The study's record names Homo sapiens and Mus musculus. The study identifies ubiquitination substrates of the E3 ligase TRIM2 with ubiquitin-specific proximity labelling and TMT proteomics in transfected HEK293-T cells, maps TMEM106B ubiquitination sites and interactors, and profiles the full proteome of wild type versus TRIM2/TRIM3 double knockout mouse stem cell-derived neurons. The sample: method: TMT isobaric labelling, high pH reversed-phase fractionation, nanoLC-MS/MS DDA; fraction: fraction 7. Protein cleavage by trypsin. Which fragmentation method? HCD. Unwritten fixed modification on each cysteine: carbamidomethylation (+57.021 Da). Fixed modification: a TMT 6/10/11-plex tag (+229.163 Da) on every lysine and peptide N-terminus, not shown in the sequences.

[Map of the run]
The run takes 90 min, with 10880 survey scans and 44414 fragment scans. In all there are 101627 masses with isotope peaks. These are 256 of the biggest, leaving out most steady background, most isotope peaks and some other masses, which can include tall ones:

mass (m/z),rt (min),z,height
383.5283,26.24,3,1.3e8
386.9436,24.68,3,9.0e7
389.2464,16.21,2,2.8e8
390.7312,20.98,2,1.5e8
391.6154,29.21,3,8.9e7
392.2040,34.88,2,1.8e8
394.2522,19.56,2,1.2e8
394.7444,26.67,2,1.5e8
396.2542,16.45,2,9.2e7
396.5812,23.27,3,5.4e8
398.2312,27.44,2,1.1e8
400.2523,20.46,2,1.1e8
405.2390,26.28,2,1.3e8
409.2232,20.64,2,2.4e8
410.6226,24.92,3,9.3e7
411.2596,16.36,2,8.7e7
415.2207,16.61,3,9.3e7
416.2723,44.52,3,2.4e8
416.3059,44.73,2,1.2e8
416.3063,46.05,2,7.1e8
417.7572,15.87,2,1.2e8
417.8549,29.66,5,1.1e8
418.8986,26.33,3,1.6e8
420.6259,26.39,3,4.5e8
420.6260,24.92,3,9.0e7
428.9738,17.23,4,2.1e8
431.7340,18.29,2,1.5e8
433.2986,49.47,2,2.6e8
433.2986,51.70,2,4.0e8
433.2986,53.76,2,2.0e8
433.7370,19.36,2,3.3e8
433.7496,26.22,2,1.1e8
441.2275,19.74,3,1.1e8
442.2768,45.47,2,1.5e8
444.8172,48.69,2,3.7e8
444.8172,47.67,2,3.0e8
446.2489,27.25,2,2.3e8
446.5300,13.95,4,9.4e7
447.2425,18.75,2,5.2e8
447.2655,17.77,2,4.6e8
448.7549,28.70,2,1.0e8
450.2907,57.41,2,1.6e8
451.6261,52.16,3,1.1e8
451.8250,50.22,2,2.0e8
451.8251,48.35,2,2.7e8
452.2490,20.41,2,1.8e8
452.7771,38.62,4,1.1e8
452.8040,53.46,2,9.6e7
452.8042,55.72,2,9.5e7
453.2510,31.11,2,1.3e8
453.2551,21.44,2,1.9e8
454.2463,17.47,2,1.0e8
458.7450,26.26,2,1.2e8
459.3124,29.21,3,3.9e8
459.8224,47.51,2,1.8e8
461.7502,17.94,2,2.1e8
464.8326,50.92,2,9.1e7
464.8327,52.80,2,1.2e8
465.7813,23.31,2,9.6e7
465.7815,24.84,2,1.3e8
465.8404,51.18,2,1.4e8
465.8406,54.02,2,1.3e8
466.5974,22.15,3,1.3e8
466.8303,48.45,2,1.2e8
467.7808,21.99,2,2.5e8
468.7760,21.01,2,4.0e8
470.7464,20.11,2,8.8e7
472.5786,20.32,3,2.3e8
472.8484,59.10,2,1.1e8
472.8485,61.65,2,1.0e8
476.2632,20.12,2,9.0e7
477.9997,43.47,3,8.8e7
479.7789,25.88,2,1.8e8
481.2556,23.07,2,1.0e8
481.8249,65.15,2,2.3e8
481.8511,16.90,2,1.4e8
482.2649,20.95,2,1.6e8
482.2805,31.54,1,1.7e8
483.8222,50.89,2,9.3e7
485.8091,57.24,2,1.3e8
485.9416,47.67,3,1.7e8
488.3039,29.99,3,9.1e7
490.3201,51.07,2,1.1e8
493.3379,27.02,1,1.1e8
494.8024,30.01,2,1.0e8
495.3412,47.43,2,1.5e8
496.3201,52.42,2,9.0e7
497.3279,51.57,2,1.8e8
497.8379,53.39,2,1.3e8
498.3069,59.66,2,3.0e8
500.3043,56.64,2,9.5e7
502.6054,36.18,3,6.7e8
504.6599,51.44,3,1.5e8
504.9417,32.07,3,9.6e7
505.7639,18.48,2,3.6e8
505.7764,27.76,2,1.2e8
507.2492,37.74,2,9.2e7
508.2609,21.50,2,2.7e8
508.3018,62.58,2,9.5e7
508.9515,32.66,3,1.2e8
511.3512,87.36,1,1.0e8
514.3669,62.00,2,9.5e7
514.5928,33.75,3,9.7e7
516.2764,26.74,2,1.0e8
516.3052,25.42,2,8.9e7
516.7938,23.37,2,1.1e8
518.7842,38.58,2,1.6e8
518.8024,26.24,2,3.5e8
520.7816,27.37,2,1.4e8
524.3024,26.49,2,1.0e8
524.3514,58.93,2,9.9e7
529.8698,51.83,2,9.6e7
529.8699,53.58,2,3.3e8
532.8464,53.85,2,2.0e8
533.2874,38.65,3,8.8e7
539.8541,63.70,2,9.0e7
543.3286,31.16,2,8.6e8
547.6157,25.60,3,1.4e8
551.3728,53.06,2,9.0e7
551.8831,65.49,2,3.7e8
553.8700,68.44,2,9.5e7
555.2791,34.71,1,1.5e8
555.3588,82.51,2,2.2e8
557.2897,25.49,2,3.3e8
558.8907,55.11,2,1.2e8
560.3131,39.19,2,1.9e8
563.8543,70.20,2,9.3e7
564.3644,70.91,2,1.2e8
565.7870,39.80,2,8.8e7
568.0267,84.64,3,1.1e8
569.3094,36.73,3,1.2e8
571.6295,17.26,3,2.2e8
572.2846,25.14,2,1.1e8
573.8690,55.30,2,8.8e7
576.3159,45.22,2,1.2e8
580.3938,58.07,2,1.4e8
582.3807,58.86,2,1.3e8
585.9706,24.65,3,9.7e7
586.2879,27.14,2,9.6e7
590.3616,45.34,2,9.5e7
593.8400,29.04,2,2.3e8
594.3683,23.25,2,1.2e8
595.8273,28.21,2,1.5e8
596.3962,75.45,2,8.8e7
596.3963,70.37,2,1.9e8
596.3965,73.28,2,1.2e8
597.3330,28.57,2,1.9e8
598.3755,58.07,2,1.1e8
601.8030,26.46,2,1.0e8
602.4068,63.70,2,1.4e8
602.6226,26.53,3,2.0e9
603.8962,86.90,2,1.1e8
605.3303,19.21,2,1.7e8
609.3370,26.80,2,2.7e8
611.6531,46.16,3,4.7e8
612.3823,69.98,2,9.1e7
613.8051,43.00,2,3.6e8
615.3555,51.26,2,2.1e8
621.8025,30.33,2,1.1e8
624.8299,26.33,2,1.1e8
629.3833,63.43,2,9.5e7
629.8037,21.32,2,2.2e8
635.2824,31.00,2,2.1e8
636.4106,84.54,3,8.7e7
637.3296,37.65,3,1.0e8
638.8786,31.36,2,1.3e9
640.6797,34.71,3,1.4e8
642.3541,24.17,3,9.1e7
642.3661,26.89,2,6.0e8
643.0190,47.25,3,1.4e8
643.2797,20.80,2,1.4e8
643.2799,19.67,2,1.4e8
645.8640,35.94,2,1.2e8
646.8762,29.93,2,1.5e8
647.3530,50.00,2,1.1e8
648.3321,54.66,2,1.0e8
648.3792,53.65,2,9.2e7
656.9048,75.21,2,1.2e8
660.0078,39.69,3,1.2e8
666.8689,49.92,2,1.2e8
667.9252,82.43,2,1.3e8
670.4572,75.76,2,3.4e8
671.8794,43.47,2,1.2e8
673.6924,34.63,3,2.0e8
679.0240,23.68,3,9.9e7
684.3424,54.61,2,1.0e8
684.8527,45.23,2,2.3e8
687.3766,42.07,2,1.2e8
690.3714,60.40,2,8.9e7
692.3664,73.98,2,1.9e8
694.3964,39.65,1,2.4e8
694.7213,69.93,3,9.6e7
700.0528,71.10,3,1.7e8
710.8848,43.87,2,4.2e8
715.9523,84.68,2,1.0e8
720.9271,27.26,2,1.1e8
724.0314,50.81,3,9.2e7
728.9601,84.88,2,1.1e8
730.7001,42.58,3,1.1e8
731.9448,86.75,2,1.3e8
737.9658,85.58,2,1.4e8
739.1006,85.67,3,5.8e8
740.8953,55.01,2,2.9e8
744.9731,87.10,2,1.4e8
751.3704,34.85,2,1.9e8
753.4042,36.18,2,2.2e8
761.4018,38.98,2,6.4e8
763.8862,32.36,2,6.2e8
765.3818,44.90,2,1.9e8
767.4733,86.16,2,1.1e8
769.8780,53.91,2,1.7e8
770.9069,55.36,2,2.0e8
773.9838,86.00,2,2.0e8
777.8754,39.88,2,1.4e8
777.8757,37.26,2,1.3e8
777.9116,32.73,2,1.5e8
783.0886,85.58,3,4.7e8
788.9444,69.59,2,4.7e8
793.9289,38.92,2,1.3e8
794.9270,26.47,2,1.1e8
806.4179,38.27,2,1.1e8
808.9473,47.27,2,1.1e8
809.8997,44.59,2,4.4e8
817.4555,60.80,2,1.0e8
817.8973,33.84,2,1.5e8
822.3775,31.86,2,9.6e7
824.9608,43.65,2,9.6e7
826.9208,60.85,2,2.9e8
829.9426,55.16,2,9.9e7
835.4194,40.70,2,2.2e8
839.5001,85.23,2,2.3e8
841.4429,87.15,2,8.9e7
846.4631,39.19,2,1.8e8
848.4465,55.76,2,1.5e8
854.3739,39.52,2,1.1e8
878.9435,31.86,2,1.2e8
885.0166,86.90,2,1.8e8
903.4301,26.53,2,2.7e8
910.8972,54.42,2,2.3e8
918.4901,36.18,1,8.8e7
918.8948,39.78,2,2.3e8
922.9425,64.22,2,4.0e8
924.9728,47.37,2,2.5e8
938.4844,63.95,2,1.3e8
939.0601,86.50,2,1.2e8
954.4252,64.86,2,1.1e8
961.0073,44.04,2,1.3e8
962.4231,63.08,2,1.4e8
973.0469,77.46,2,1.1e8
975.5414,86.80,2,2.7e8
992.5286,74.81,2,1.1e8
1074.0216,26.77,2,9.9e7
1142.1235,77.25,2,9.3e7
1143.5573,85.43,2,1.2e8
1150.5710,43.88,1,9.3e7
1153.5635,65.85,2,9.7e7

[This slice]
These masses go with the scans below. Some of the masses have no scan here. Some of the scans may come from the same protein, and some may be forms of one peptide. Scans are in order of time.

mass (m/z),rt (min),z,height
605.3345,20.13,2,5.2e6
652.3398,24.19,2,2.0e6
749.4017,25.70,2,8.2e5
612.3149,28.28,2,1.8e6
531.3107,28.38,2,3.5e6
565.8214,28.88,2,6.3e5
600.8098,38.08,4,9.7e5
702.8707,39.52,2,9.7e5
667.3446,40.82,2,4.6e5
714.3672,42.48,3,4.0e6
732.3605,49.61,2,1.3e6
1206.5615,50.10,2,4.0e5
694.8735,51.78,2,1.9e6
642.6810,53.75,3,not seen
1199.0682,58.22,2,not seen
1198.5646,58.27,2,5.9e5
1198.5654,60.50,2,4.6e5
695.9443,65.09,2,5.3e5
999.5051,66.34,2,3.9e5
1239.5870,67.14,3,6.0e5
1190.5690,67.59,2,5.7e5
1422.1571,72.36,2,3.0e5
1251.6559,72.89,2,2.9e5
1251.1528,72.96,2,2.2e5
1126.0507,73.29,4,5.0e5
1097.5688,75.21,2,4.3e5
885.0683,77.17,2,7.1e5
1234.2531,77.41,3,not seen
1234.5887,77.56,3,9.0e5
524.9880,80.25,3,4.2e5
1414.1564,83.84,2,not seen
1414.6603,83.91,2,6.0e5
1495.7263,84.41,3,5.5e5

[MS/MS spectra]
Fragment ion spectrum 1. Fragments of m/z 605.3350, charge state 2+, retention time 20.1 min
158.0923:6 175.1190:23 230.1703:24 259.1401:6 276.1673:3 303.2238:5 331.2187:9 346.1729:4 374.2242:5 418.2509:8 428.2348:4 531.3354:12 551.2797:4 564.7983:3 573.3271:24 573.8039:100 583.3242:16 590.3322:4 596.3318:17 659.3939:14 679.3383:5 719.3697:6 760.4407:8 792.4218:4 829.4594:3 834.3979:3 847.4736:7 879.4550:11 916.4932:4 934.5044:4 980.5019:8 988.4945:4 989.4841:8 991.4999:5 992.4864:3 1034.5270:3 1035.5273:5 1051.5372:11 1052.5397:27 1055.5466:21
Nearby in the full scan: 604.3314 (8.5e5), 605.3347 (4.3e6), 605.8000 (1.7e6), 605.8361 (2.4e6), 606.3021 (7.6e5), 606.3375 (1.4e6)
Sequence: TSLQTSSTR (99%)
From: Transcriptional repressor p66 alpha (Gatad2a, Q8CHY6)
Labelled peaks: tag ion (230.1703); y1 (175.1190); p-H2O^2 (596.3318); b4 (659.3939); b3 (531.3354); y8 (879.4550); b1 (331.2187); b2 (418.2509); b5 (760.4407); b6 (847.4736); y2-NH3 (259.1401); y1-NH3 (158.0923); a1 (303.2238); y6 (679.3383); y3-NH3 (346.1729); y7 (792.4218); b7 (934.5044); y5 (551.2797); b7-H2O (916.4932); y2 (276.1673); b6-H2O (829.4594)

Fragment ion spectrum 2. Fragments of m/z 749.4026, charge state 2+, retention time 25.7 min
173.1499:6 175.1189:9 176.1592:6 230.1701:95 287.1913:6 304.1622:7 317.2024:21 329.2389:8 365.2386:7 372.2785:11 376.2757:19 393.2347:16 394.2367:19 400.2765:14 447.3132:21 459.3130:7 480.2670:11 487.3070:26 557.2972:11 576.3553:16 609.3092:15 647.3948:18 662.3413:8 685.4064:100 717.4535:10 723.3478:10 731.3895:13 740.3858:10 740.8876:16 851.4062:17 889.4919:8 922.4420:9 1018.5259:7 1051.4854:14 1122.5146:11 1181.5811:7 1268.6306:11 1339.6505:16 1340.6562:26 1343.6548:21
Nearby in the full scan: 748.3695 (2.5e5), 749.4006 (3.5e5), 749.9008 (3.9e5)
Sequence: SYENQAEAK (99%)
From: Zinc finger homeobox protein 4 (Zfhx4, H3BLK8)
Labelled peaks: tag ion (230.1701); y2 (447.3132); b1 (317.2024); y1 (376.2757); y4 (647.3948); b5 (851.4062); p-NH3^2 (740.8876); y3 (576.3553); b3 (609.3092); b7 (1051.4854); b2 (480.2670); b8 (1122.5146); p-H2O^2 (740.3858); b4 (723.3478); b6 (922.4420); y6 (889.4919); y8 (1181.5811); y7 (1018.5259)

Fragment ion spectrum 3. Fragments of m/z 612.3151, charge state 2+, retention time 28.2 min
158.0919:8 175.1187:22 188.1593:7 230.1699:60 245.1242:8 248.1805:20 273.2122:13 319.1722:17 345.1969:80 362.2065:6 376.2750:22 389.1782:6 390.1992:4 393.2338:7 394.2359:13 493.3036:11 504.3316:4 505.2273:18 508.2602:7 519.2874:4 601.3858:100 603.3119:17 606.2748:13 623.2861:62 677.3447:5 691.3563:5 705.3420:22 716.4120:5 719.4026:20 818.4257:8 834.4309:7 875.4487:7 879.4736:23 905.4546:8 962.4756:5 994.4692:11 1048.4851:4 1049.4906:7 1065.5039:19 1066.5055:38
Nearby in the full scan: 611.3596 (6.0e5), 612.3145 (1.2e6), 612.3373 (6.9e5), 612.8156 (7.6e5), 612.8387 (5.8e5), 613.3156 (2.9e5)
Sequence: CDTVLGSSR (99%)
From: Zinc finger homeobox protein 4 (Zfhx4, H3BLK8) (or a close relative)
Labelled peaks: tag ion (230.1699); b4 (705.3420); y1 (175.1187); y7 (719.4026); b2 (505.2273); p-H2O^2 (603.3119); b3 (606.2748); y1-NH3 (158.0919); b5 (818.4257); y2-NH3 (245.1242); y8 (834.4309); b6 (875.4487); a1 (362.2065); y4-NH3 (389.1782); a4 (677.3447); b7 (962.4756); y5 (519.2874); b1 (390.1992)

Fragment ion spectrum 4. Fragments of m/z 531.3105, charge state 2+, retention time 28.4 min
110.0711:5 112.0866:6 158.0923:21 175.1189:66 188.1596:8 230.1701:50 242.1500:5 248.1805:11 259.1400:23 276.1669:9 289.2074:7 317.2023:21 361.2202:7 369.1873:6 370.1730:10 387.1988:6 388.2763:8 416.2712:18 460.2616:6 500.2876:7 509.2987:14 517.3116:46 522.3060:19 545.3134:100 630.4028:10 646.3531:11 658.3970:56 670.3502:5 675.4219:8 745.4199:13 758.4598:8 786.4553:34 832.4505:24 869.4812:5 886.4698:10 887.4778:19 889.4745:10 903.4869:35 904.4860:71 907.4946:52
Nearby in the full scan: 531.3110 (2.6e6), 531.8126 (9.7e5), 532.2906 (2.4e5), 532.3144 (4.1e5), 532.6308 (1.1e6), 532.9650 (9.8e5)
Sequence: SVELQTR (99%)
From: Golgi membrane protein 1 (Golm1, Q91XA2)
Labelled peaks: b3 (545.3134); y1 (175.1189); b4 (658.3970); tag ion (230.1701); y4 (517.3116); b5 (786.4553); y2-NH3 (259.1400); y1-NH3 (158.0923); b1 (317.2023); p-H2O^2 (522.3060); b2 (416.2712); y6 (745.4199); y5 (646.3531); a4 (630.4028); y2 (276.1669); a5 (758.4598); a2 (388.2763); y4-NH3 (500.2876); a1 (289.2074); R-NH3 immonium (112.0866); y3-NH3 (387.1988); LQ internal (242.1500)

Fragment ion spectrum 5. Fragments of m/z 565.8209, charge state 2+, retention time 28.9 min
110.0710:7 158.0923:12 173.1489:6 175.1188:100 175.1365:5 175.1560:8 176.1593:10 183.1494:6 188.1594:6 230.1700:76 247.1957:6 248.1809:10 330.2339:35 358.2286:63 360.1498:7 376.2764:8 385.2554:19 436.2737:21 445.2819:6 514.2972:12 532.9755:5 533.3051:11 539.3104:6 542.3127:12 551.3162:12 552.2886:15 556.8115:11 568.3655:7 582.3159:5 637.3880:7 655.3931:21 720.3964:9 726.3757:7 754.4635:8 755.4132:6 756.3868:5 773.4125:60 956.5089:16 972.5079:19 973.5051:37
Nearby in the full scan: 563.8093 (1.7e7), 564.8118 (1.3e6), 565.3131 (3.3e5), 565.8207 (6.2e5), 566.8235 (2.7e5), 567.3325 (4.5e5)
Sequence: QPLSVSDR (75%) or another sequence or form (25%)
From: Zinc finger homeobox protein 4 (Zfhx4, H3BLK8), if the peptide is right
Labelled peaks: y1 (175.1188); tag ion (230.1700); b1 (358.2286); y7 (773.4125); a1 (330.2339); b4 (655.3931); b7 (956.5089); y1-NH3 (158.0923); p-H2O^2 (556.8115); b5 (754.4635); b4-H2O (637.3880); y3-NH3 (360.1498); b3 (568.3655); y7-H2O (755.4132); y7-NH3 (756.3868)

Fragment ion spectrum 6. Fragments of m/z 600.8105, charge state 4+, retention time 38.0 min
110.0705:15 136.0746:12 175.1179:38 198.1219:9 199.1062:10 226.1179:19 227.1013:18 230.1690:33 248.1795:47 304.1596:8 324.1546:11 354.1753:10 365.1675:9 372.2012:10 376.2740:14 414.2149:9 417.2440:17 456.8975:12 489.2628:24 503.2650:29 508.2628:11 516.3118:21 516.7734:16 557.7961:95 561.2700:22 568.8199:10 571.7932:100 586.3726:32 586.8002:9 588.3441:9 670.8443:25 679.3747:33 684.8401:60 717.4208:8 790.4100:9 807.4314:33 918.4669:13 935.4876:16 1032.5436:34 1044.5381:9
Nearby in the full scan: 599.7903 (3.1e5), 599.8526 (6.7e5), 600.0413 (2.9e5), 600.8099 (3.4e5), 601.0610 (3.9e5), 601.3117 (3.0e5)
Sequence: not identified

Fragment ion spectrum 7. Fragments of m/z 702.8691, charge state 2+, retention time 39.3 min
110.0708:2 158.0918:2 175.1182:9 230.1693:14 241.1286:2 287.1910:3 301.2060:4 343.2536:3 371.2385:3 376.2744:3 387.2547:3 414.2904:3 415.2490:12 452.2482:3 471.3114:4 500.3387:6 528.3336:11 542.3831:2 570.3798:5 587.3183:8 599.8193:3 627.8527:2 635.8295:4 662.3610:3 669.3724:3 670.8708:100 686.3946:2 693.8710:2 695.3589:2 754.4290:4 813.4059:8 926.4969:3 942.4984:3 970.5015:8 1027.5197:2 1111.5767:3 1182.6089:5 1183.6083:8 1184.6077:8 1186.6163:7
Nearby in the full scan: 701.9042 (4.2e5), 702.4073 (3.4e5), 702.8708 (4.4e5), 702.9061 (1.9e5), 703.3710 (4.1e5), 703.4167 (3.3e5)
Sequence: GQLPESELM[+15.9949]R (99%)
From: Protrudin (Zfyve27, Q3TXX3)
Labelled peaks: p-CH4SO^2 (670.8708); tag ion (230.1693); b2 (415.2490); b3 (528.3336); y1 (175.1182); y7-CH4SO (813.4059); b7 (970.5015); a3 (500.3387); b5 (754.4290); y3-CH4SO (371.2385); a2 (387.2547); y8-CH4SO (926.4969); b1 (287.1910); p-H2O^2 (693.8710); y1-NH3 (158.0918)

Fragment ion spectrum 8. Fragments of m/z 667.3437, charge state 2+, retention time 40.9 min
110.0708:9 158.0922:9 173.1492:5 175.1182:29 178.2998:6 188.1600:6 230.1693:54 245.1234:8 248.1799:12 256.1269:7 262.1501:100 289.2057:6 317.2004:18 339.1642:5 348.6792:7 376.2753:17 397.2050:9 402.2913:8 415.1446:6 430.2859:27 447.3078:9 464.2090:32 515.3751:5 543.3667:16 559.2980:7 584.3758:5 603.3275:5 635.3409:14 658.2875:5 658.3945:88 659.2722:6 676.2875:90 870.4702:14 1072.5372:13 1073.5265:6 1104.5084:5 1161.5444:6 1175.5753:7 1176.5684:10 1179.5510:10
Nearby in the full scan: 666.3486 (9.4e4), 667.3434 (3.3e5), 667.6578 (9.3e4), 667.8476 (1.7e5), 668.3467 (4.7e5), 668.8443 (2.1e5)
Sequence: SLIDPDSDSR (99%)
From: NEDD4-like E3 ubiquitin-protein ligase WWP1 (Wwp1, Q8BZZ3)
Labelled peaks: y2 (262.1501); y6 (676.2875); b4 (658.3945); tag ion (230.1693); y4 (464.2090); y1 (175.1182); b2 (430.2859); b1 (317.2004); b3 (543.3667); b6 (870.4702); b8 (1072.5372); y1-NH3 (158.0922); y2-NH3 (245.1234); a2 (402.2913); DPDS internal (415.1446); a1 (289.2057); a3 (515.3751)

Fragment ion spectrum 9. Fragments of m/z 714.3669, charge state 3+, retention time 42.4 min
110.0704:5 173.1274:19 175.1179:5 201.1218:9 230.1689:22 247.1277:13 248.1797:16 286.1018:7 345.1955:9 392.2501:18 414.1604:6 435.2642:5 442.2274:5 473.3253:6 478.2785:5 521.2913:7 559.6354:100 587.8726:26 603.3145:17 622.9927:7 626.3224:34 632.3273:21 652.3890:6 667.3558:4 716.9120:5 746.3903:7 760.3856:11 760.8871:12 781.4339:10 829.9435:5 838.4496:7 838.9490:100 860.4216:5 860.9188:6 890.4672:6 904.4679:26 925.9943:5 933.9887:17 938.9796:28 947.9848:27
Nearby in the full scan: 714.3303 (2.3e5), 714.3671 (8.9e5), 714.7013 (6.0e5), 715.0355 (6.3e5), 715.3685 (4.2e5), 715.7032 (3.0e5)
Sequence: DKKDEEEDMSLD (95%)
From: Proteasomal ubiquitin receptor ADRM1 (Adrm1, Q9JKV1)
Labelled peaks: b8^2 (838.9490); b10-H2O^2 (938.9796); b10^2 (947.9848); b9^2 (904.4679); b4^2 (587.8726); tag ion (230.1689); y2 (247.1277); b7^2 (781.4339); b1 (345.1955); b5^2 (652.3890); b6^2 (716.9120); b8-H2O^2 (829.9435)

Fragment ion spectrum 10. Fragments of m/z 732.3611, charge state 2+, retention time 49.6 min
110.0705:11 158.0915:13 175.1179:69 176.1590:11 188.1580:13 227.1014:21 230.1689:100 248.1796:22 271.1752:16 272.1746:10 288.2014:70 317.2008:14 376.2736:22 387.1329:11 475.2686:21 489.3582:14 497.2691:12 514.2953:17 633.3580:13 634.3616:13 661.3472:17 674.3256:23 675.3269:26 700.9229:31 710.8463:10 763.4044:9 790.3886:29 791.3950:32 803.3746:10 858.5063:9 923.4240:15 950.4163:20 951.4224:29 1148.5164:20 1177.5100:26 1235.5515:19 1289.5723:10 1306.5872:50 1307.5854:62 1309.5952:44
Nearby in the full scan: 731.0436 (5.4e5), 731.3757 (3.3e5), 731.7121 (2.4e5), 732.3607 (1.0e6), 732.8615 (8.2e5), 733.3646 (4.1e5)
Sequence: SGTWECPELR (99%)
From: Cytochrome P450 20A1 (Cyp20a1, Q8BKE6)
Labelled peaks: tag ion (230.1689); y2 (288.2014); y1 (175.1179); b5 (790.3886); y5 (674.3256); b3 (475.2686); b6 (950.4163); y4 (514.2953); b4 (661.3472); y2-NH3 (271.1752); b1 (317.2008); y1-NH3 (158.0915); y4-NH3 (497.2691); ECP internal (387.1329); y6 (803.3746)

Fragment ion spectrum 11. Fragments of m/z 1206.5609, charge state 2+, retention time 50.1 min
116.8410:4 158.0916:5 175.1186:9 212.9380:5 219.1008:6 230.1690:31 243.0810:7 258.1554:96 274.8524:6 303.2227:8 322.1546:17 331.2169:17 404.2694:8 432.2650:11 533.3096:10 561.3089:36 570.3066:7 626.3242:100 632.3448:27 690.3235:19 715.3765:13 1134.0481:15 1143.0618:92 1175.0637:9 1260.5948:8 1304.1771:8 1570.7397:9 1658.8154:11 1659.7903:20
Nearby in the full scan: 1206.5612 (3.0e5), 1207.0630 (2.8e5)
Sequence: TTEAM[+15.9949]GTGSGEGLLGDGPVDM[+15.9949]R (90%)
From: Transcriptional repressor p66 alpha (Gatad2a, Q8CHY6)
Labelled peaks: y6-CH4SO (626.3242); y2-CH4SO (258.1554); b3 (561.3089); tag ion (230.1690); b4 (632.3448); y6 (690.3235); y2 (322.1546); b1 (331.2169); b2 (432.2650); b16-CH4SO (1658.8154); a3 (533.3096); y1 (175.1186); a1 (303.2227); b12-CH4SO (1260.5948); a2 (404.2694); y1-NH3 (158.0916)

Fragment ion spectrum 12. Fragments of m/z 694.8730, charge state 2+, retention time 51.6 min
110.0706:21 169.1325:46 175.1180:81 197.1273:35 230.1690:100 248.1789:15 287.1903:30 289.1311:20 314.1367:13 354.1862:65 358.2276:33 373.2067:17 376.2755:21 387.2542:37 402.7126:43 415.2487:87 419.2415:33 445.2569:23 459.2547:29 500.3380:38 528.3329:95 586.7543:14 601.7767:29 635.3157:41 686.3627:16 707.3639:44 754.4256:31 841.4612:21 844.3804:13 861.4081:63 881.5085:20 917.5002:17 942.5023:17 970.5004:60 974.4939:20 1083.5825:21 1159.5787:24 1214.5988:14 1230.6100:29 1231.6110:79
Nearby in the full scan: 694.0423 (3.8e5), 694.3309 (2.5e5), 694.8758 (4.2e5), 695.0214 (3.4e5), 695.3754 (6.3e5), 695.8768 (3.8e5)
Relative to scan 7, the neutral mass is about 15.99 Da lighter. The peaks in common include scan 7's b1, b2, b3, b5, b7 and y1.
Sequence: GQLPESELMR (99%)
From: Protrudin (Zfyve27, Q3TXX3)
Labelled peaks: tag ion (230.1690); b3 (528.3329); b2 (415.2487); y1 (175.1180); y7 (861.4081); b7 (970.5004); y5 (635.3157); a3 (500.3380); a2 (387.2542); y3 (419.2415); b5 (754.4256); b1 (287.1903); b8 (1083.5825); b6 (841.4612); y2-NH3 (289.1311); y8 (974.4939); a7 (942.5023); p-NH3^2 (686.3627); y7-NH3 (844.3804)

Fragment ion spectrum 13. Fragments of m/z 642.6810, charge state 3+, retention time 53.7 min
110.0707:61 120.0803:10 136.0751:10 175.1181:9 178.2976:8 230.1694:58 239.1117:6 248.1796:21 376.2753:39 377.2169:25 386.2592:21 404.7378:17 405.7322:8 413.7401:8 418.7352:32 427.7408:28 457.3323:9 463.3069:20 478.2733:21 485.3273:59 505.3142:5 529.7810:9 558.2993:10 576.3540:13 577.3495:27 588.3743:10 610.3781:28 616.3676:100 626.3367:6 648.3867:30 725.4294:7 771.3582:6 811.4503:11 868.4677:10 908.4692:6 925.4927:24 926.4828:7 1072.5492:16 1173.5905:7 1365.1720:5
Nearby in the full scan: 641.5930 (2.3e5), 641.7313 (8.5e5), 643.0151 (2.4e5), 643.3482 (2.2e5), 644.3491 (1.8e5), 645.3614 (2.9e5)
Sequence: GVVMHTFGGYANSK (99%)
From: WD repeat-containing protein 82 (Wdr82, Q8BFQ4)
Labelled peaks: b4 (616.3676); H immonium (110.0707); b3 (485.3273); tag ion (230.1694); y1 (376.2753); b6-H2O^2 (418.7352); y4 (648.3867); b6^2 (427.7408); y3 (577.3495); b5^2 (377.2169); y7 (925.4927); b2 (386.2592); y2 (463.3069); y5 (811.4503); a4 (588.3743); F immonium (120.0803); b9^2 (558.2993); y6 (868.4677); Y immonium (136.0751); a3 (457.3323); b8^2 (529.7810); HT internal (239.1117); y7-NH3 (908.4692)

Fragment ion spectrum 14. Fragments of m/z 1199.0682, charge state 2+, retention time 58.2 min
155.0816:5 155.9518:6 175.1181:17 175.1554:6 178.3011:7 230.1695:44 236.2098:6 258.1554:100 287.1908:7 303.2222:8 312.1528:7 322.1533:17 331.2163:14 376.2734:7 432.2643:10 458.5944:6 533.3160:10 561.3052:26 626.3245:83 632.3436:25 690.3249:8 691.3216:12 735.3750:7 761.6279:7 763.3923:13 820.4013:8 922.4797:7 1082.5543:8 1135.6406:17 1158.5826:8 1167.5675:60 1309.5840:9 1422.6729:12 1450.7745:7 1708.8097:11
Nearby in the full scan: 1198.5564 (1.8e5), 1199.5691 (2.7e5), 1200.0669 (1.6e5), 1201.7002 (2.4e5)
Sequence: TTEAMGTGSGEGLLGDGPVDM[+15.9949]R isolated at M+1 (90%)
From: Transcriptional repressor p66 alpha (Gatad2a, Q8CHY6)
Labelled peaks: y2-CH4SO (258.1554); y6-CH4SO (626.3245); tag ion (230.1695); b3 (561.3052); b4 (632.3436); y2 (322.1533); y1 (175.1181); b1 (331.2163); b2 (432.2643); a3 (533.3160); a1 (303.2222); y6 (690.3249); b6 (820.4013); PVD internal (312.1528)

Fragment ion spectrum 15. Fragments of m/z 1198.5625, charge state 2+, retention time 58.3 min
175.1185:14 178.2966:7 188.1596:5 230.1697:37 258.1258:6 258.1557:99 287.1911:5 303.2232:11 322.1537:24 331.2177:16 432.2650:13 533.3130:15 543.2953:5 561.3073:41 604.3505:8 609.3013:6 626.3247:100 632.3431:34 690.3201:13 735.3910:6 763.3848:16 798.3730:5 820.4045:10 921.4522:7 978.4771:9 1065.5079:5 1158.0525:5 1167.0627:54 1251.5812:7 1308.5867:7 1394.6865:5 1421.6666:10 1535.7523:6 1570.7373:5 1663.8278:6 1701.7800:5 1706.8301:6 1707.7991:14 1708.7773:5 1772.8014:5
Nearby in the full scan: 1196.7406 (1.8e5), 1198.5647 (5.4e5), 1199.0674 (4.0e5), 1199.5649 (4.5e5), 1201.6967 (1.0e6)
Compared with scan 11, this peptide measures about 16.00 Da lighter. Shared peaks include scan 11's b1, b2, b3, b4, y1, y2 and y6.
Sequence: TTEAMGTGSGEGLLGDGPVDM[+15.9949]R (99%)
From: Transcriptional repressor p66 alpha (Gatad2a, Q8CHY6)
Labelled peaks: y6-CH4SO (626.3247); y2-CH4SO (258.1557); b3 (561.3073); tag ion (230.1697); b4 (632.3431); y2 (322.1537); b5 (763.3848); b1 (331.2177); a3 (533.3130); y1 (175.1185); b2 (432.2650); y6 (690.3201); a1 (303.2232); b6 (820.4045); b13 (1421.6666); b8 (978.4771); a4 (604.3505); b7 (921.4522); b11 (1251.5812); b12 (1308.5867); a5 (735.3910); b9 (1065.5079); y8-CH4SO (798.3730); b3-H2O (543.2953)

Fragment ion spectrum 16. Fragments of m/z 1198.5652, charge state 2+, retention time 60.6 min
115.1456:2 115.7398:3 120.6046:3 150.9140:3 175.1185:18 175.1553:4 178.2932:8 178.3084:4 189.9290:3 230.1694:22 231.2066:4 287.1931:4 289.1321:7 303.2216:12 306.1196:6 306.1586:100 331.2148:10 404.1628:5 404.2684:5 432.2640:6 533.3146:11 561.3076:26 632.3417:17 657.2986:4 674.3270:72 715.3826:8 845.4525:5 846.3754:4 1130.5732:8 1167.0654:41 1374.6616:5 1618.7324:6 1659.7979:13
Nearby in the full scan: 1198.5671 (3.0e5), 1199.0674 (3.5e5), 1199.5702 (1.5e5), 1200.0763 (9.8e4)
Same precursor as scan 15, but 2 min later. A modification may sit on another residue here, which would move the fragments between the two sites. Shared peaks include scan 15's b1, b2, b3, b4 and y1.
Sequence: TTEAM[+15.9949]GTGSGEGLLGDGPVDMR (90%)
From: Transcriptional repressor p66 alpha (Gatad2a, Q8CHY6)
Labelled peaks: y2 (306.1586); y6 (674.3270); b3 (561.3076); tag ion (230.1694); y1 (175.1185); b4 (632.3417); a1 (303.2216); a3 (533.3146); b1 (331.2148); b5-CH4SO (715.3826); y2-NH3 (289.1321); b2 (432.2640); a2 (404.2684); y3-NH3 (404.1628); y8 (846.3754); y6-NH3 (657.2986)

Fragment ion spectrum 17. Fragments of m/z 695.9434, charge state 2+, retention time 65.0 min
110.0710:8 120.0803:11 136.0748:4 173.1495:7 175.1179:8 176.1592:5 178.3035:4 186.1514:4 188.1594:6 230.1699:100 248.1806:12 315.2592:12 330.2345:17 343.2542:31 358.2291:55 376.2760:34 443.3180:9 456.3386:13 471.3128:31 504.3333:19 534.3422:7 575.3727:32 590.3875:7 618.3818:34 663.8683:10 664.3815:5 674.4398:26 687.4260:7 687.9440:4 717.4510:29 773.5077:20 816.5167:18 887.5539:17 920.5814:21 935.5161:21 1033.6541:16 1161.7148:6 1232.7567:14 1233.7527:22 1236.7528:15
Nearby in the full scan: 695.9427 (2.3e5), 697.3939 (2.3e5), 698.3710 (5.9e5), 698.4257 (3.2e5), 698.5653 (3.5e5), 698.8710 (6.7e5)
Sequence: QLFVVAQK (99%)
From: Probable U3 small nucleolar RNA-associated protein 11 (Utp11, Q9CZJ1)
Labelled peaks: tag ion (230.1699); b1 (358.2291); b3 (618.3818); y1 (376.2760); y3 (575.3727); b2 (471.3128); b4 (717.4510); y4 (674.4398); y6 (920.5814); y5 (773.5077); y2 (504.3333); b5 (816.5167); b6 (887.5539); a1 (330.2345); y7 (1033.6541); F immonium (120.0803); a2 (443.3180); a3 (590.3875); p-NH3^2 (687.4260)

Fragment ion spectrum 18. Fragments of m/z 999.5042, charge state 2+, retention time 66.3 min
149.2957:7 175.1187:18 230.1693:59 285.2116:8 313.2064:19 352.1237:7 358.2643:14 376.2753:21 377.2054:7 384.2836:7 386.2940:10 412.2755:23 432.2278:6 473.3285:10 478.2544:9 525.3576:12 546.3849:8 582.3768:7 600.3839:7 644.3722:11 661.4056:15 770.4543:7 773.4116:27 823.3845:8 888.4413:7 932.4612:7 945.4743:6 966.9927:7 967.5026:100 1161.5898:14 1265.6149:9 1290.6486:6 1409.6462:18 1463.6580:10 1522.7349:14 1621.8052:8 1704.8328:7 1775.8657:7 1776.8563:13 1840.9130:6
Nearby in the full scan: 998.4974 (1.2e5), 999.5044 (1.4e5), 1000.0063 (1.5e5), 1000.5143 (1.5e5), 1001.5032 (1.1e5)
Sequence: M[+15.9949]VLGSTFEDEQEVIR (99%)
From: Cytochrome P450 20A1 (Cyp20a1, Q8BKE6)
Labelled peaks: p-CH4SO^2 (967.5026); tag ion (230.1693); y6 (773.4116); b2-CH4SO (412.2755); y12 (1409.6462); y1 (175.1187); y13 (1522.7349); b9-CH4SO (1161.5898); b3-CH4SO (525.3576); y5 (644.3722); y14 (1621.8052); b4-CH4SO (582.3768); b1 (377.2054); y7 (888.4413); b10-CH4SO (1290.6486)

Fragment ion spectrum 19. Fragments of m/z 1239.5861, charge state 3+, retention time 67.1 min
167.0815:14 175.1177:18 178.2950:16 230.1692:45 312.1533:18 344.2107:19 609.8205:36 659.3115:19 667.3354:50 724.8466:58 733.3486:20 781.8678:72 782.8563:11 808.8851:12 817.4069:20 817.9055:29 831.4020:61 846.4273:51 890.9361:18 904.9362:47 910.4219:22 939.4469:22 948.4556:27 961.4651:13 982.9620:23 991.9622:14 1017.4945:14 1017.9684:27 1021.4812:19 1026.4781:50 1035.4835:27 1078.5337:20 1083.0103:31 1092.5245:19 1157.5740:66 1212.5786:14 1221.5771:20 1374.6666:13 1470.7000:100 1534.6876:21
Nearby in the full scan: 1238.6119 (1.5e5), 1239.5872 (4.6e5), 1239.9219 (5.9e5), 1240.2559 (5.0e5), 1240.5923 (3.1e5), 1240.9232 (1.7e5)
Sequence: NGEESKDDDNVFSSSLPSEPVDISTAM[+15.9949]SER (99%)
From: Protein SON (Son, Q9QX47)
Labelled peaks: y14-CH4SO (1470.7000); b10^2 (781.8678); y11-CH4SO (1157.5740); b11^2 (831.4020); b9^2 (724.8466); y8-CH4SO (846.4273); b15-H2O^2 (1026.4781); b8^2 (667.3354); b12^2 (904.9362); tag ion (230.1692); b7^2 (609.8205); b16-H2O^2 (1083.0103); b15^2 (1035.4835); b13^2 (948.4556); b14-H2O^2 (982.9620); y8 (910.4219); b13-H2O^2 (939.4469); y14 (1534.6876); y7-CH4SO (733.3486); y11 (1221.5771); b4 (659.3115); b1 (344.2107); PVD internal (312.1533); y1 (175.1177); b14^2 (991.9622)

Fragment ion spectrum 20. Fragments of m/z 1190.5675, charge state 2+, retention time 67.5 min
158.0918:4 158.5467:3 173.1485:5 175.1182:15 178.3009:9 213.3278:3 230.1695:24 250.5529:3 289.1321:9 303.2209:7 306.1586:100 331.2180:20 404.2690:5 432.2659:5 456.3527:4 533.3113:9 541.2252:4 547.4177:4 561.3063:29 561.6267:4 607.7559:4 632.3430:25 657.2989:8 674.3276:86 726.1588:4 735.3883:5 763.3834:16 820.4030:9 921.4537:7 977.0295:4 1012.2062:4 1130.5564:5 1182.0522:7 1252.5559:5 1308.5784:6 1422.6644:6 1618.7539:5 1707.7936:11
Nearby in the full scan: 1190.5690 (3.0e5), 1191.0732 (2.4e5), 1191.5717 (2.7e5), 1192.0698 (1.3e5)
Relative to scan 15, this peptide measures about 15.99 Da lighter. Shared peaks include scan 15's b2, b3, b4, b5, b6, b7, b12 and y1. Shifted by that mass: scan 15's y2 to 306.1586, y6 to 674.3276.
Sequence: TTEAMGTGSGEGLLGDGPVDMR (99%)
From: Transcriptional repressor p66 alpha (Gatad2a, Q8CHY6)
Labelled peaks: y2 (306.1586); y6 (674.3276); b3 (561.3063); b4 (632.3430); tag ion (230.1695); b1 (331.2180); b5 (763.3834); y1 (175.1182); y2-NH3 (289.1321); a3 (533.3113); b6 (820.4030); y6-NH3 (657.2989); a1 (303.2209); b7 (921.4537); p-NH3^2 (1182.0522); b12 (1308.5784); a5 (735.3883); a2 (404.2690); b2 (432.2659); y1-NH3 (158.0918)

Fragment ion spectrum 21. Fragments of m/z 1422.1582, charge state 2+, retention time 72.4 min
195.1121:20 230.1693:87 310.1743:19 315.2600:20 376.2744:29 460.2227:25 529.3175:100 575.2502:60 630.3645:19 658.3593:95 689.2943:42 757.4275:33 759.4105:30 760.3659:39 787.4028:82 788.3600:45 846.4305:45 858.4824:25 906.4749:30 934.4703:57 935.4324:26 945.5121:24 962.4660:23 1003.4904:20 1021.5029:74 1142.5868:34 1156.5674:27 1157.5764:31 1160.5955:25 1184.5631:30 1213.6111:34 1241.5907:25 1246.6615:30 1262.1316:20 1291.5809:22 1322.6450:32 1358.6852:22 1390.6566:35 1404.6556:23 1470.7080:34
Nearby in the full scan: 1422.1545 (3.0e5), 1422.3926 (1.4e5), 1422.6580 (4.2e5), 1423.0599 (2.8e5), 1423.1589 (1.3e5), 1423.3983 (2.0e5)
Sequence: DDDNVFSSSLPSEPVDISTAM[+15.9949]SER (60%) or another sequence or form (40%)
From: Protein SON (Son, Q9QX47), if the peptide is right
Labelled peaks: tag ion (230.1693); b3 (575.2502); y8-CH4SO (846.4305); b5 (788.3600); b4 (689.2943); a5 (760.3659); y14-CH4SO (1470.7080); y11-CH4SO (1157.5764); b6 (935.4324); b2 (460.2227)
Likely also present: ALDEVTSSQPPPPPPPPPPTQEAQETTPSLDEELSK/3 at m/z 1422.40, with y1 (376.2744); b3 (529.3175); b4 (658.3593); b5 (757.4275); b7 (945.5121); b9 (1160.5955)

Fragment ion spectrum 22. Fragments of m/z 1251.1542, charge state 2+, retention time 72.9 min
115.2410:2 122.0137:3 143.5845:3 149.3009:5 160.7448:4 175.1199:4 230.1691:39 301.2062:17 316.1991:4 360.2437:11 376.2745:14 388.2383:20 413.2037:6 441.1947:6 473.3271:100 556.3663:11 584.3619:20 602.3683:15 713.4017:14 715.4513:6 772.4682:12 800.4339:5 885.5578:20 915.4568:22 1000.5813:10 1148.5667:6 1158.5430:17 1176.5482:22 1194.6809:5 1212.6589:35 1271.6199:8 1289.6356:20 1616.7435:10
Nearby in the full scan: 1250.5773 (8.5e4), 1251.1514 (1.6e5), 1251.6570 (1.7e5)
Sequence: ASPVESDSSSIPDDLGLEPK (99%)
From: Zinc finger homeobox protein 4 (Zfhx4, H3BLK8)
Labelled peaks: y2 (473.3271); tag ion (230.1691); y9 (1212.6589); b10 (1176.5482); b7 (915.4568); b2 (388.2383); b11 (1289.6356); y6 (885.5578); b4 (584.3619); b1 (301.2062); b10-H2O (1158.5430); y3 (602.3683); b5 (713.4017); y1 (376.2745); y5 (772.4682); a2 (360.2437); a4 (556.3663); b14 (1616.7435); y7 (1000.5813); b11-H2O (1271.6199); a10 (1148.5667); SPVE internal (413.2037); IPDD internal (441.1947); y4 (715.4513); b6 (800.4339)

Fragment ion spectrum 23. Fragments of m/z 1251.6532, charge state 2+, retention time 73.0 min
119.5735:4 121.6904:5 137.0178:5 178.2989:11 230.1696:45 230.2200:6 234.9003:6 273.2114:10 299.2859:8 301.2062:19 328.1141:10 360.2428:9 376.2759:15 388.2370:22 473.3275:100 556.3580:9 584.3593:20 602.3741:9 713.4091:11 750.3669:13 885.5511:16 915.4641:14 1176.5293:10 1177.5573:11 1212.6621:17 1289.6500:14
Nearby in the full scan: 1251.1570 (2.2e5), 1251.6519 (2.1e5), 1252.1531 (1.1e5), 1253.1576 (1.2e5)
Sequence: ASPVESDSSSIPDDLGLEPK isolated at M+1 (99%)
From: Zinc finger homeobox protein 4 (Zfhx4, H3BLK8)
Labelled peaks: y2 (473.3275); tag ion (230.1696); b2 (388.2370); b4 (584.3593); b1 (301.2062); y9 (1212.6621); y6 (885.5511); y1 (376.2759); b7 (915.4641); b11 (1289.6500); b5 (713.4091); a1 (273.2114); PDD internal (328.1141); y3 (602.3741); a2 (360.2428)

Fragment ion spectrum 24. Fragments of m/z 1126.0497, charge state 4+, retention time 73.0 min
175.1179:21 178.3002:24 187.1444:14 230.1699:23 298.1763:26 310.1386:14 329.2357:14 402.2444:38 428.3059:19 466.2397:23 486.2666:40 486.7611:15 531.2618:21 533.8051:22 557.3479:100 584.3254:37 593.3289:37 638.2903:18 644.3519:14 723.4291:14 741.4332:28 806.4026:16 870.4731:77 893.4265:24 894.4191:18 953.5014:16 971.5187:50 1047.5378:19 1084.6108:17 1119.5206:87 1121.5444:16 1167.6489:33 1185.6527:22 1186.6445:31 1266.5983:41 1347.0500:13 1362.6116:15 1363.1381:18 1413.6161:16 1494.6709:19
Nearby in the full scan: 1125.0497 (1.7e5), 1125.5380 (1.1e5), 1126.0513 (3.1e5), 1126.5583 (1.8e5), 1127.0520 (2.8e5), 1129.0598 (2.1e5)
Sequence: VVEPSETLTIVSETPTEVHPEPSPSTM[+15.9949]DFPESSTTDVQR (90%)
From: Protein SON (Son, Q9QX47)
Labelled peaks: b3 (557.3479); y10 (1119.5206); b6 (870.4731); b7 (971.5187); y11 (1266.5983); y3 (402.2444); b9-H2O (1167.6489); b5 (741.4332); y8 (893.4265); tag ion (230.1699); b9 (1185.6527); y1 (175.1179); b2 (428.3059); b8 (1084.6108); b7-H2O (953.5014); y7 (806.4026); p-H2O^4 (1121.5444); b5-H2O (723.4291); b1 (329.2357)

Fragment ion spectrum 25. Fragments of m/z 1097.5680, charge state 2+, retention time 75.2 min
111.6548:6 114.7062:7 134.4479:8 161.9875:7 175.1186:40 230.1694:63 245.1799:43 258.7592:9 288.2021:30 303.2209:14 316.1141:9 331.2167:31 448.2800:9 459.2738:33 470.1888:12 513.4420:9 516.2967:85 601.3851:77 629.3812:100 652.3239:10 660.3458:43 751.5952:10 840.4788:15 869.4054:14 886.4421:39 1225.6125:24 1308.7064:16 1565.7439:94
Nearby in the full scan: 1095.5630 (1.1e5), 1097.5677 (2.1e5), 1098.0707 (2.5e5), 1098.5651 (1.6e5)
Sequence: TQGLPNEEPLPEGWEIR (99%)
From: NEDD4-like E3 ubiquitin-protein ligase WWP1 (Wwp1, Q8BZZ3)
Labelled peaks: b4 (629.3812); y13 (1565.7439); b3 (516.2967); a4 (601.3851); tag ion (230.1694); y5 (660.3458); y1 (175.1186); y7 (886.4421); b2 (459.2738); b1 (331.2167); y2 (288.2021); y10 (1225.6125); b10 (1308.7064); b6 (840.4788); y7-NH3 (869.4054); a1 (303.2209); PNEE internal (470.1888)

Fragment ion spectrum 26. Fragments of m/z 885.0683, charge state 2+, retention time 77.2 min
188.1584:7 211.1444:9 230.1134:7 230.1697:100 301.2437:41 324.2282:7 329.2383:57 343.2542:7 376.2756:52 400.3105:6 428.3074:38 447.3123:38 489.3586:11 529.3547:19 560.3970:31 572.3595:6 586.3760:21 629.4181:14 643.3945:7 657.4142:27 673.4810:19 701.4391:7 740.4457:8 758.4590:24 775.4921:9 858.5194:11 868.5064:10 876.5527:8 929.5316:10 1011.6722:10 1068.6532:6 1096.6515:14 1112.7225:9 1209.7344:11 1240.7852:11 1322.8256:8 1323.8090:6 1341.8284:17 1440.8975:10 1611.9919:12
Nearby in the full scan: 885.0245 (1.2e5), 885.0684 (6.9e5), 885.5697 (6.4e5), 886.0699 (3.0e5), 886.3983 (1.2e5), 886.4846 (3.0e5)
Sequence: VVTGATQPLLLAK (99%)
From: Zinc finger homeobox protein 4 (Zfhx4, H3BLK8)
Labelled peaks: tag ion (230.1697); b1 (329.2383); y1 (376.2756); a1 (301.2437); y2 (447.3123); b2 (428.3074); y3 (560.3970); b5 (657.4142); b6 (758.4590); b4 (586.3760); y4 (673.4810); b3 (529.3547); y11 (1341.8284); b9 (1096.6515); a5 (629.4181); b10 (1209.7344); y10 (1240.7852); b7-H2O (868.5064); y7 (1011.6722); y12 (1440.8975); y8 (1112.7225); PL internal (211.1444); p-NH3^2 (876.5527); b6-H2O (740.4457); b11 (1322.8256); PLL internal (324.2282); TQ internal (230.1134); y11-H2O (1323.8090); a2 (400.3105)

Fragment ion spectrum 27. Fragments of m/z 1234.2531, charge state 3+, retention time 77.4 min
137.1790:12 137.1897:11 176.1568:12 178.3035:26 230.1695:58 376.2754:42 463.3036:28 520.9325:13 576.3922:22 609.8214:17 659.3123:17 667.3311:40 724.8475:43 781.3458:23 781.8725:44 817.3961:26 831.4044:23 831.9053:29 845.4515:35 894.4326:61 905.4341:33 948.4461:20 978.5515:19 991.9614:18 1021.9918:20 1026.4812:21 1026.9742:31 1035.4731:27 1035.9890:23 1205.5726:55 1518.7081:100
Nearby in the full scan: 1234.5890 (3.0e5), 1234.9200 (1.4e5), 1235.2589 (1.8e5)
Against scan 19, the neutral mass is about 16.00 Da lighter. Recurring here: that scan's b7^2, b8^2, b9^2, b10^2, b11^2, b13^2, b14^2 and b15^2. Moved by the same mass: that scan's y8 to 894.4326, y11 to 1205.5726, y14 to 1518.7081.
Sequence: NGEESKDDDNVFSSSLPSEPVDISTAMSER (90%)
From: Protein SON (Son, Q9QX47)
Labelled peaks: y14 (1518.7081); y8 (894.4326); tag ion (230.1695); y11 (1205.5726); b10^2 (781.8725); b9^2 (724.8475); b8^2 (667.3311); b15-NH3^2 (1026.9742); b11^2 isotope (831.9053); b15^2 (1035.4731); b11^2 (831.4044); y7 (781.3458); b15-H2O^2 (1026.4812); b13^2 (948.4461); b14^2 (991.9614); b7^2 (609.8214); b4 (659.3123)

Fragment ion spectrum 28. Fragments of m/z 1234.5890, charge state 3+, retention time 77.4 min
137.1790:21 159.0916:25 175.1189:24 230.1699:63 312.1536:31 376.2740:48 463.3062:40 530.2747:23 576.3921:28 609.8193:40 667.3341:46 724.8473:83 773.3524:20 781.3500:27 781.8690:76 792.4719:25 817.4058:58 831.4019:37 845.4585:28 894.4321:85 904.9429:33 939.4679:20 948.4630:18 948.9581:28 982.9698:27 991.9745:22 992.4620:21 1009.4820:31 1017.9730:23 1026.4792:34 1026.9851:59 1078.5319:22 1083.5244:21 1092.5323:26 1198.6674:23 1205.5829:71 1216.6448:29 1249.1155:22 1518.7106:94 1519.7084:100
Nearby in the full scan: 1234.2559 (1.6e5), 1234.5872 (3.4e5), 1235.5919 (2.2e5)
Sequence: NGEESKDDDNVFSSSLPSEPVDISTAMSER isolated at M+1 (99%)
From: Protein SON (Son, Q9QX47)
Labelled peaks: y14 isotope (1519.7084); y14 (1518.7106); y8 (894.4321); b9^2 (724.8473); b10^2 (781.8690); y11 (1205.5829); tag ion (230.1699); b15-NH3^2 (1026.9851); b8^2 (667.3341); b7^2 (609.8193); b11^2 (831.4019); b15-H2O^2 (1026.4792); b12^2 (904.9429); PVD internal (312.1536); b13^2 isotope (948.9581); y7 (781.3500); b14-H2O^2 (982.9698); y1 (175.1189); b3 (530.2747); b14^2 (991.9745); b16-NH3^2 (1083.5244); b10-NH3^2 (773.3524); b13^2 (948.4630)

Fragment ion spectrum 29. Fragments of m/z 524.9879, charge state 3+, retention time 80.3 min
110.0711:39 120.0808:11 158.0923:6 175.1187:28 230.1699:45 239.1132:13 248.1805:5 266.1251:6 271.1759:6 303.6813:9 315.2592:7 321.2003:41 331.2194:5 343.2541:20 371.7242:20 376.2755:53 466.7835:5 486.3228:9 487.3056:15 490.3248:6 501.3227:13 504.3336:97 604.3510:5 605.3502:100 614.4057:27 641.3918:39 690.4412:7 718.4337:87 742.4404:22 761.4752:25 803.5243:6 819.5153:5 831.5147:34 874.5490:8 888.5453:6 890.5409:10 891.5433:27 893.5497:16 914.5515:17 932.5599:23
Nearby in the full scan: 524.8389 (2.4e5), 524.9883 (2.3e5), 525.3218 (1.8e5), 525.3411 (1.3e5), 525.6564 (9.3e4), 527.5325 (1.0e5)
Sequence: IFDLITHQK (99%)
From: Zinc finger homeobox protein 4 (Zfhx4, H3BLK8)
Labelled peaks: b3 (605.3502); y2 (504.3336); b4 (718.4337); y1 (376.2755); tag ion (230.1699); y3^2 (321.2003); H immonium (110.0711); y3 (641.3918); b5 (831.5147); b6 (932.5599); y4 (742.4404); b1 (343.2541); y4^2 (371.7242); b6-H2O (914.5515); y2-NH3 (487.3056); TH internal (239.1132); F immonium (120.0808); y2-H2O (486.3228); a4 (690.4412); a1 (315.2592); HQ internal (266.1251); a5 (803.5243); b2 (490.3248)

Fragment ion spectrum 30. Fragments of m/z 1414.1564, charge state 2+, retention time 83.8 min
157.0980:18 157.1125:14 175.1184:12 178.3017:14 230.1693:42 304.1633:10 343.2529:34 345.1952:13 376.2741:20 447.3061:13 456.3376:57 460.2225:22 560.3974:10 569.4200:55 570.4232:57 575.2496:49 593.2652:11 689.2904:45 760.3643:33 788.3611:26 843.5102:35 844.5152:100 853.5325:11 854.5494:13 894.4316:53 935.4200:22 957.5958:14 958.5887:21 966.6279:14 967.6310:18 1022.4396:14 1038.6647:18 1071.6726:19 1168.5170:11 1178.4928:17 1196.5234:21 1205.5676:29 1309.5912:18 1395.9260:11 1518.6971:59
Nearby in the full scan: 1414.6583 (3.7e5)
Against scan 27, this peptide measures about 873.44 Da lighter. The peaks in common include scan 27's y8, y11 and y14.
Sequence: DDDNVFSSSLPSEPVDISTAMSER (99%)
From: Protein SON (Son, Q9QX47)
Labelled peaks: y14 (1518.6971); y8 (894.4316); b3 (575.2496); b4 (689.2904); tag ion (230.1693); a5 (760.3643); y11 (1205.5676); b5 (788.3611); b6 (935.4200); b2 (460.2225); b9 (1196.5234); b10 (1309.5912); b1 (345.1952); y1 (175.1184); y5 (593.2652); y2 (304.1633)

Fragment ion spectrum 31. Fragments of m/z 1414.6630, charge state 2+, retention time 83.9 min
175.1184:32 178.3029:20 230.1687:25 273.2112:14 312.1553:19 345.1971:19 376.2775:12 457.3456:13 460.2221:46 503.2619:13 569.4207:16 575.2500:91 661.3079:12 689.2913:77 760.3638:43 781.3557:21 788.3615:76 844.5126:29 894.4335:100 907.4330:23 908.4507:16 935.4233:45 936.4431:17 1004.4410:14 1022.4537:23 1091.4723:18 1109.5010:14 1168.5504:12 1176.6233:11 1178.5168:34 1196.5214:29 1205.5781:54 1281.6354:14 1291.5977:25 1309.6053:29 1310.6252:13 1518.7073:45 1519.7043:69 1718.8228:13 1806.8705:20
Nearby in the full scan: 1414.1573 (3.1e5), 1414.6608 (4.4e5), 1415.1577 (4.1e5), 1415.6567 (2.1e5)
Sequence: DDDNVFSSSLPSEPVDISTAMSER isolated at M+1 (99%)
From: Protein SON (Son, Q9QX47)
Labelled peaks: y8 (894.4335); b3 (575.2500); b4 (689.2913); b5 (788.3615); y14 isotope (1519.7043); y11 (1205.5781); b2 (460.2221); b6 (935.4233); y14 (1518.7073); a5 (760.3638); b9-H2O (1178.5168); y1 (175.1184); b9 (1196.5214); b10 (1309.6053); b10-H2O (1291.5977); tag ion (230.1687); a6 (907.4330); b7 (1022.4537); y7 (781.3557); b1 (345.1971); PVD internal (312.1553); b8-H2O (1091.4723); b8 (1109.5010); b7-H2O (1004.4410); y16 (1718.8228)

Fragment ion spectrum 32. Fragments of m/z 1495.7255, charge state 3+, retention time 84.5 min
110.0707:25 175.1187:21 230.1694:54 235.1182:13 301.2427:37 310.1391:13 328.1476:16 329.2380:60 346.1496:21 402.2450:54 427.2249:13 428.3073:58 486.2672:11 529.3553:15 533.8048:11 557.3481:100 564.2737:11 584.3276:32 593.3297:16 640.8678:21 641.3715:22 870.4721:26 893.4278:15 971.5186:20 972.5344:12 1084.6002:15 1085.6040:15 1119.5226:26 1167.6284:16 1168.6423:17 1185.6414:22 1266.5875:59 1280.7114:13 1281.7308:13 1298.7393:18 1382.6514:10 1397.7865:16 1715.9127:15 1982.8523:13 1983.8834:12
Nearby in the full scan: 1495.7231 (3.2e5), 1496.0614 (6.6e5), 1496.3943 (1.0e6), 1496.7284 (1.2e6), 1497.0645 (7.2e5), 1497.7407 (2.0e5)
Against scan 24, this peptide measures about 16.02 Da lighter. The peaks in common include scan 24's b7, b8, b9, y1, y3, y8, y10 and y11.
Sequence: VVEPSETLTIVSETPTEVHPEPSPSTMDFPESSTTDVQR (90%)
From: Protein SON (Son, Q9QX47)
Labelled peaks: b3 (557.3481); b1 (329.2380); y11 (1266.5875); b2 (428.3073); tag ion (230.1694); y3 (402.2450); a1 (301.2427); b6 (870.4721); y10 (1119.5226); H immonium (110.0707); b9 (1185.6414); y1 (175.1187); b7 (971.5186); b10 (1298.7393); ETP internal (328.1476); b11 (1397.7865); b9-H2O (1167.6284); b8 isotope (1085.6040); b8 (1084.6002); y8 (893.4278); a3 (529.3553); ETP-H2O internal (310.1391); HP internal (235.1182); b10-H2O (1280.7114); PTEVH internal (564.2737)

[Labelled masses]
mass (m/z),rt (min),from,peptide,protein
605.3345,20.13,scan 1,TSLQTSSTR,Gatad2a
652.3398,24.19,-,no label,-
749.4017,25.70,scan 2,SYENQAEAK,Zfhx4
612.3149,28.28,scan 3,CDTVLGSSR,Zfhx4 (or a close relative)
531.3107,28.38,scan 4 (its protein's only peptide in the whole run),SVELQTR,Golm1 (rests on one peptide)
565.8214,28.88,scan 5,QPLSVSDR (uncertain),"Zfhx4, if the peptide is right"
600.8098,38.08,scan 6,no label,-
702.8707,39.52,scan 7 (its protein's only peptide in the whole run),GQLPESELM[+15.9949]R,Zfyve27 (rests on one peptide)
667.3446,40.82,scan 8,SLIDPDSDSR,Wwp1
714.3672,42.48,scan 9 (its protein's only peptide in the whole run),DKKDEEEDMSLD,Adrm1 (rests on one peptide)
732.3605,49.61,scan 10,SGTWECPELR,Cyp20a1
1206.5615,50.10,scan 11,TTEAM[+15.9949]GTGSGEGLLGDGPVDM[+15.9949]R,Gatad2a
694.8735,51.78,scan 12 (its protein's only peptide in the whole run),GQLPESELMR,Zfyve27 (rests on one peptide)
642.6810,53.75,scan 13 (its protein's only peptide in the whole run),GVVMHTFGGYANSK,Wdr82 (rests on one peptide)
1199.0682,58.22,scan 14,TTEAMGTGSGEGLLGDGPVDM[+15.9949]R isolated at M+1,Gatad2a
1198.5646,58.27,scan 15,TTEAMGTGSGEGLLGDGPVDM[+15.9949]R,Gatad2a
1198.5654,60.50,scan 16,TTEAM[+15.9949]GTGSGEGLLGDGPVDMR,Gatad2a
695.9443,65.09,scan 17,QLFVVAQK,Utp11
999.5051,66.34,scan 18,M[+15.9949]VLGSTFEDEQEVIR,Cyp20a1
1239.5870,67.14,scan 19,NGEESKDDDNVFSSSLPSEPVDISTAM[+15.9949]SER,Son
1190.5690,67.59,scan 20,TTEAMGTGSGEGLLGDGPVDMR,Gatad2a
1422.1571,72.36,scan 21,DDDNVFSSSLPSEPVDISTAM[+15.9949]SER (uncertain),"Son, if the peptide is right"
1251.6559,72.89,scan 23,ASPVESDSSSIPDDLGLEPK isolated at M+1,Zfhx4
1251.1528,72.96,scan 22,ASPVESDSSSIPDDLGLEPK,Zfhx4
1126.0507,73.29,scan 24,VVEPSETLTIVSETPTEVHPEPSPSTM[+15.9949]DFPESSTTDVQR,Son
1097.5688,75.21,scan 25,TQGLPNEEPLPEGWEIR,Wwp1
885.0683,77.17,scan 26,VVTGATQPLLLAK,Zfhx4
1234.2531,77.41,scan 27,NGEESKDDDNVFSSSLPSEPVDISTAMSER,Son
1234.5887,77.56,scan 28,NGEESKDDDNVFSSSLPSEPVDISTAMSER isolated at M+1,Son
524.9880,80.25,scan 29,IFDLITHQK,Zfhx4
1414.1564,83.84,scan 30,DDDNVFSSSLPSEPVDISTAMSER,Son
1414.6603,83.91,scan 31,DDDNVFSSSLPSEPVDISTAMSER isolated at M+1,Son
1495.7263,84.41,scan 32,VVEPSETLTIVSETPTEVHPEPSPSTMDFPESSTTDVQR,Son

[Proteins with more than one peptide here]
- Scans 1, 11, 14, 15, 16 and 20: 2 peptides of Transcriptional repressor p66 alpha (Gatad2a, Q8CHY6). These scans cover residues 61-82 and 201-209 of its 629 residues.
- Scans 2, 3, 22, 23, 26 and 29: 5 peptides of Zinc finger homeobox protein 4 (Zfhx4, H3BLK8). These scans cover residues 616-624, 1178-1190, 1495-1514, 2280-2288 and 2320-2328 of its 3606 residues. 1 of the peptides could also come from a close relative. Scan 5 may belong here too.
- Scans 8 and 25: 2 peptides of NEDD4-like E3 ubiquitin-protein ligase WWP1 (Wwp1, Q8BZZ3). These scans cover residues 308-317 and 485-501 of its 918 residues.
- Scans 10 and 18: 2 peptides of Cytochrome P450 20A1 (Cyp20a1, Q8BKE6). These scans cover residues 179-193 and 404-413 of its 462 residues.
- Scans 19, 24, 27, 28, 30, 31 and 32: 3 peptides of Protein SON (Son, Q9QX47). These scans cover residues 295-333 and 2219-2248 of its 2444 residues. Scan 21 may belong here too.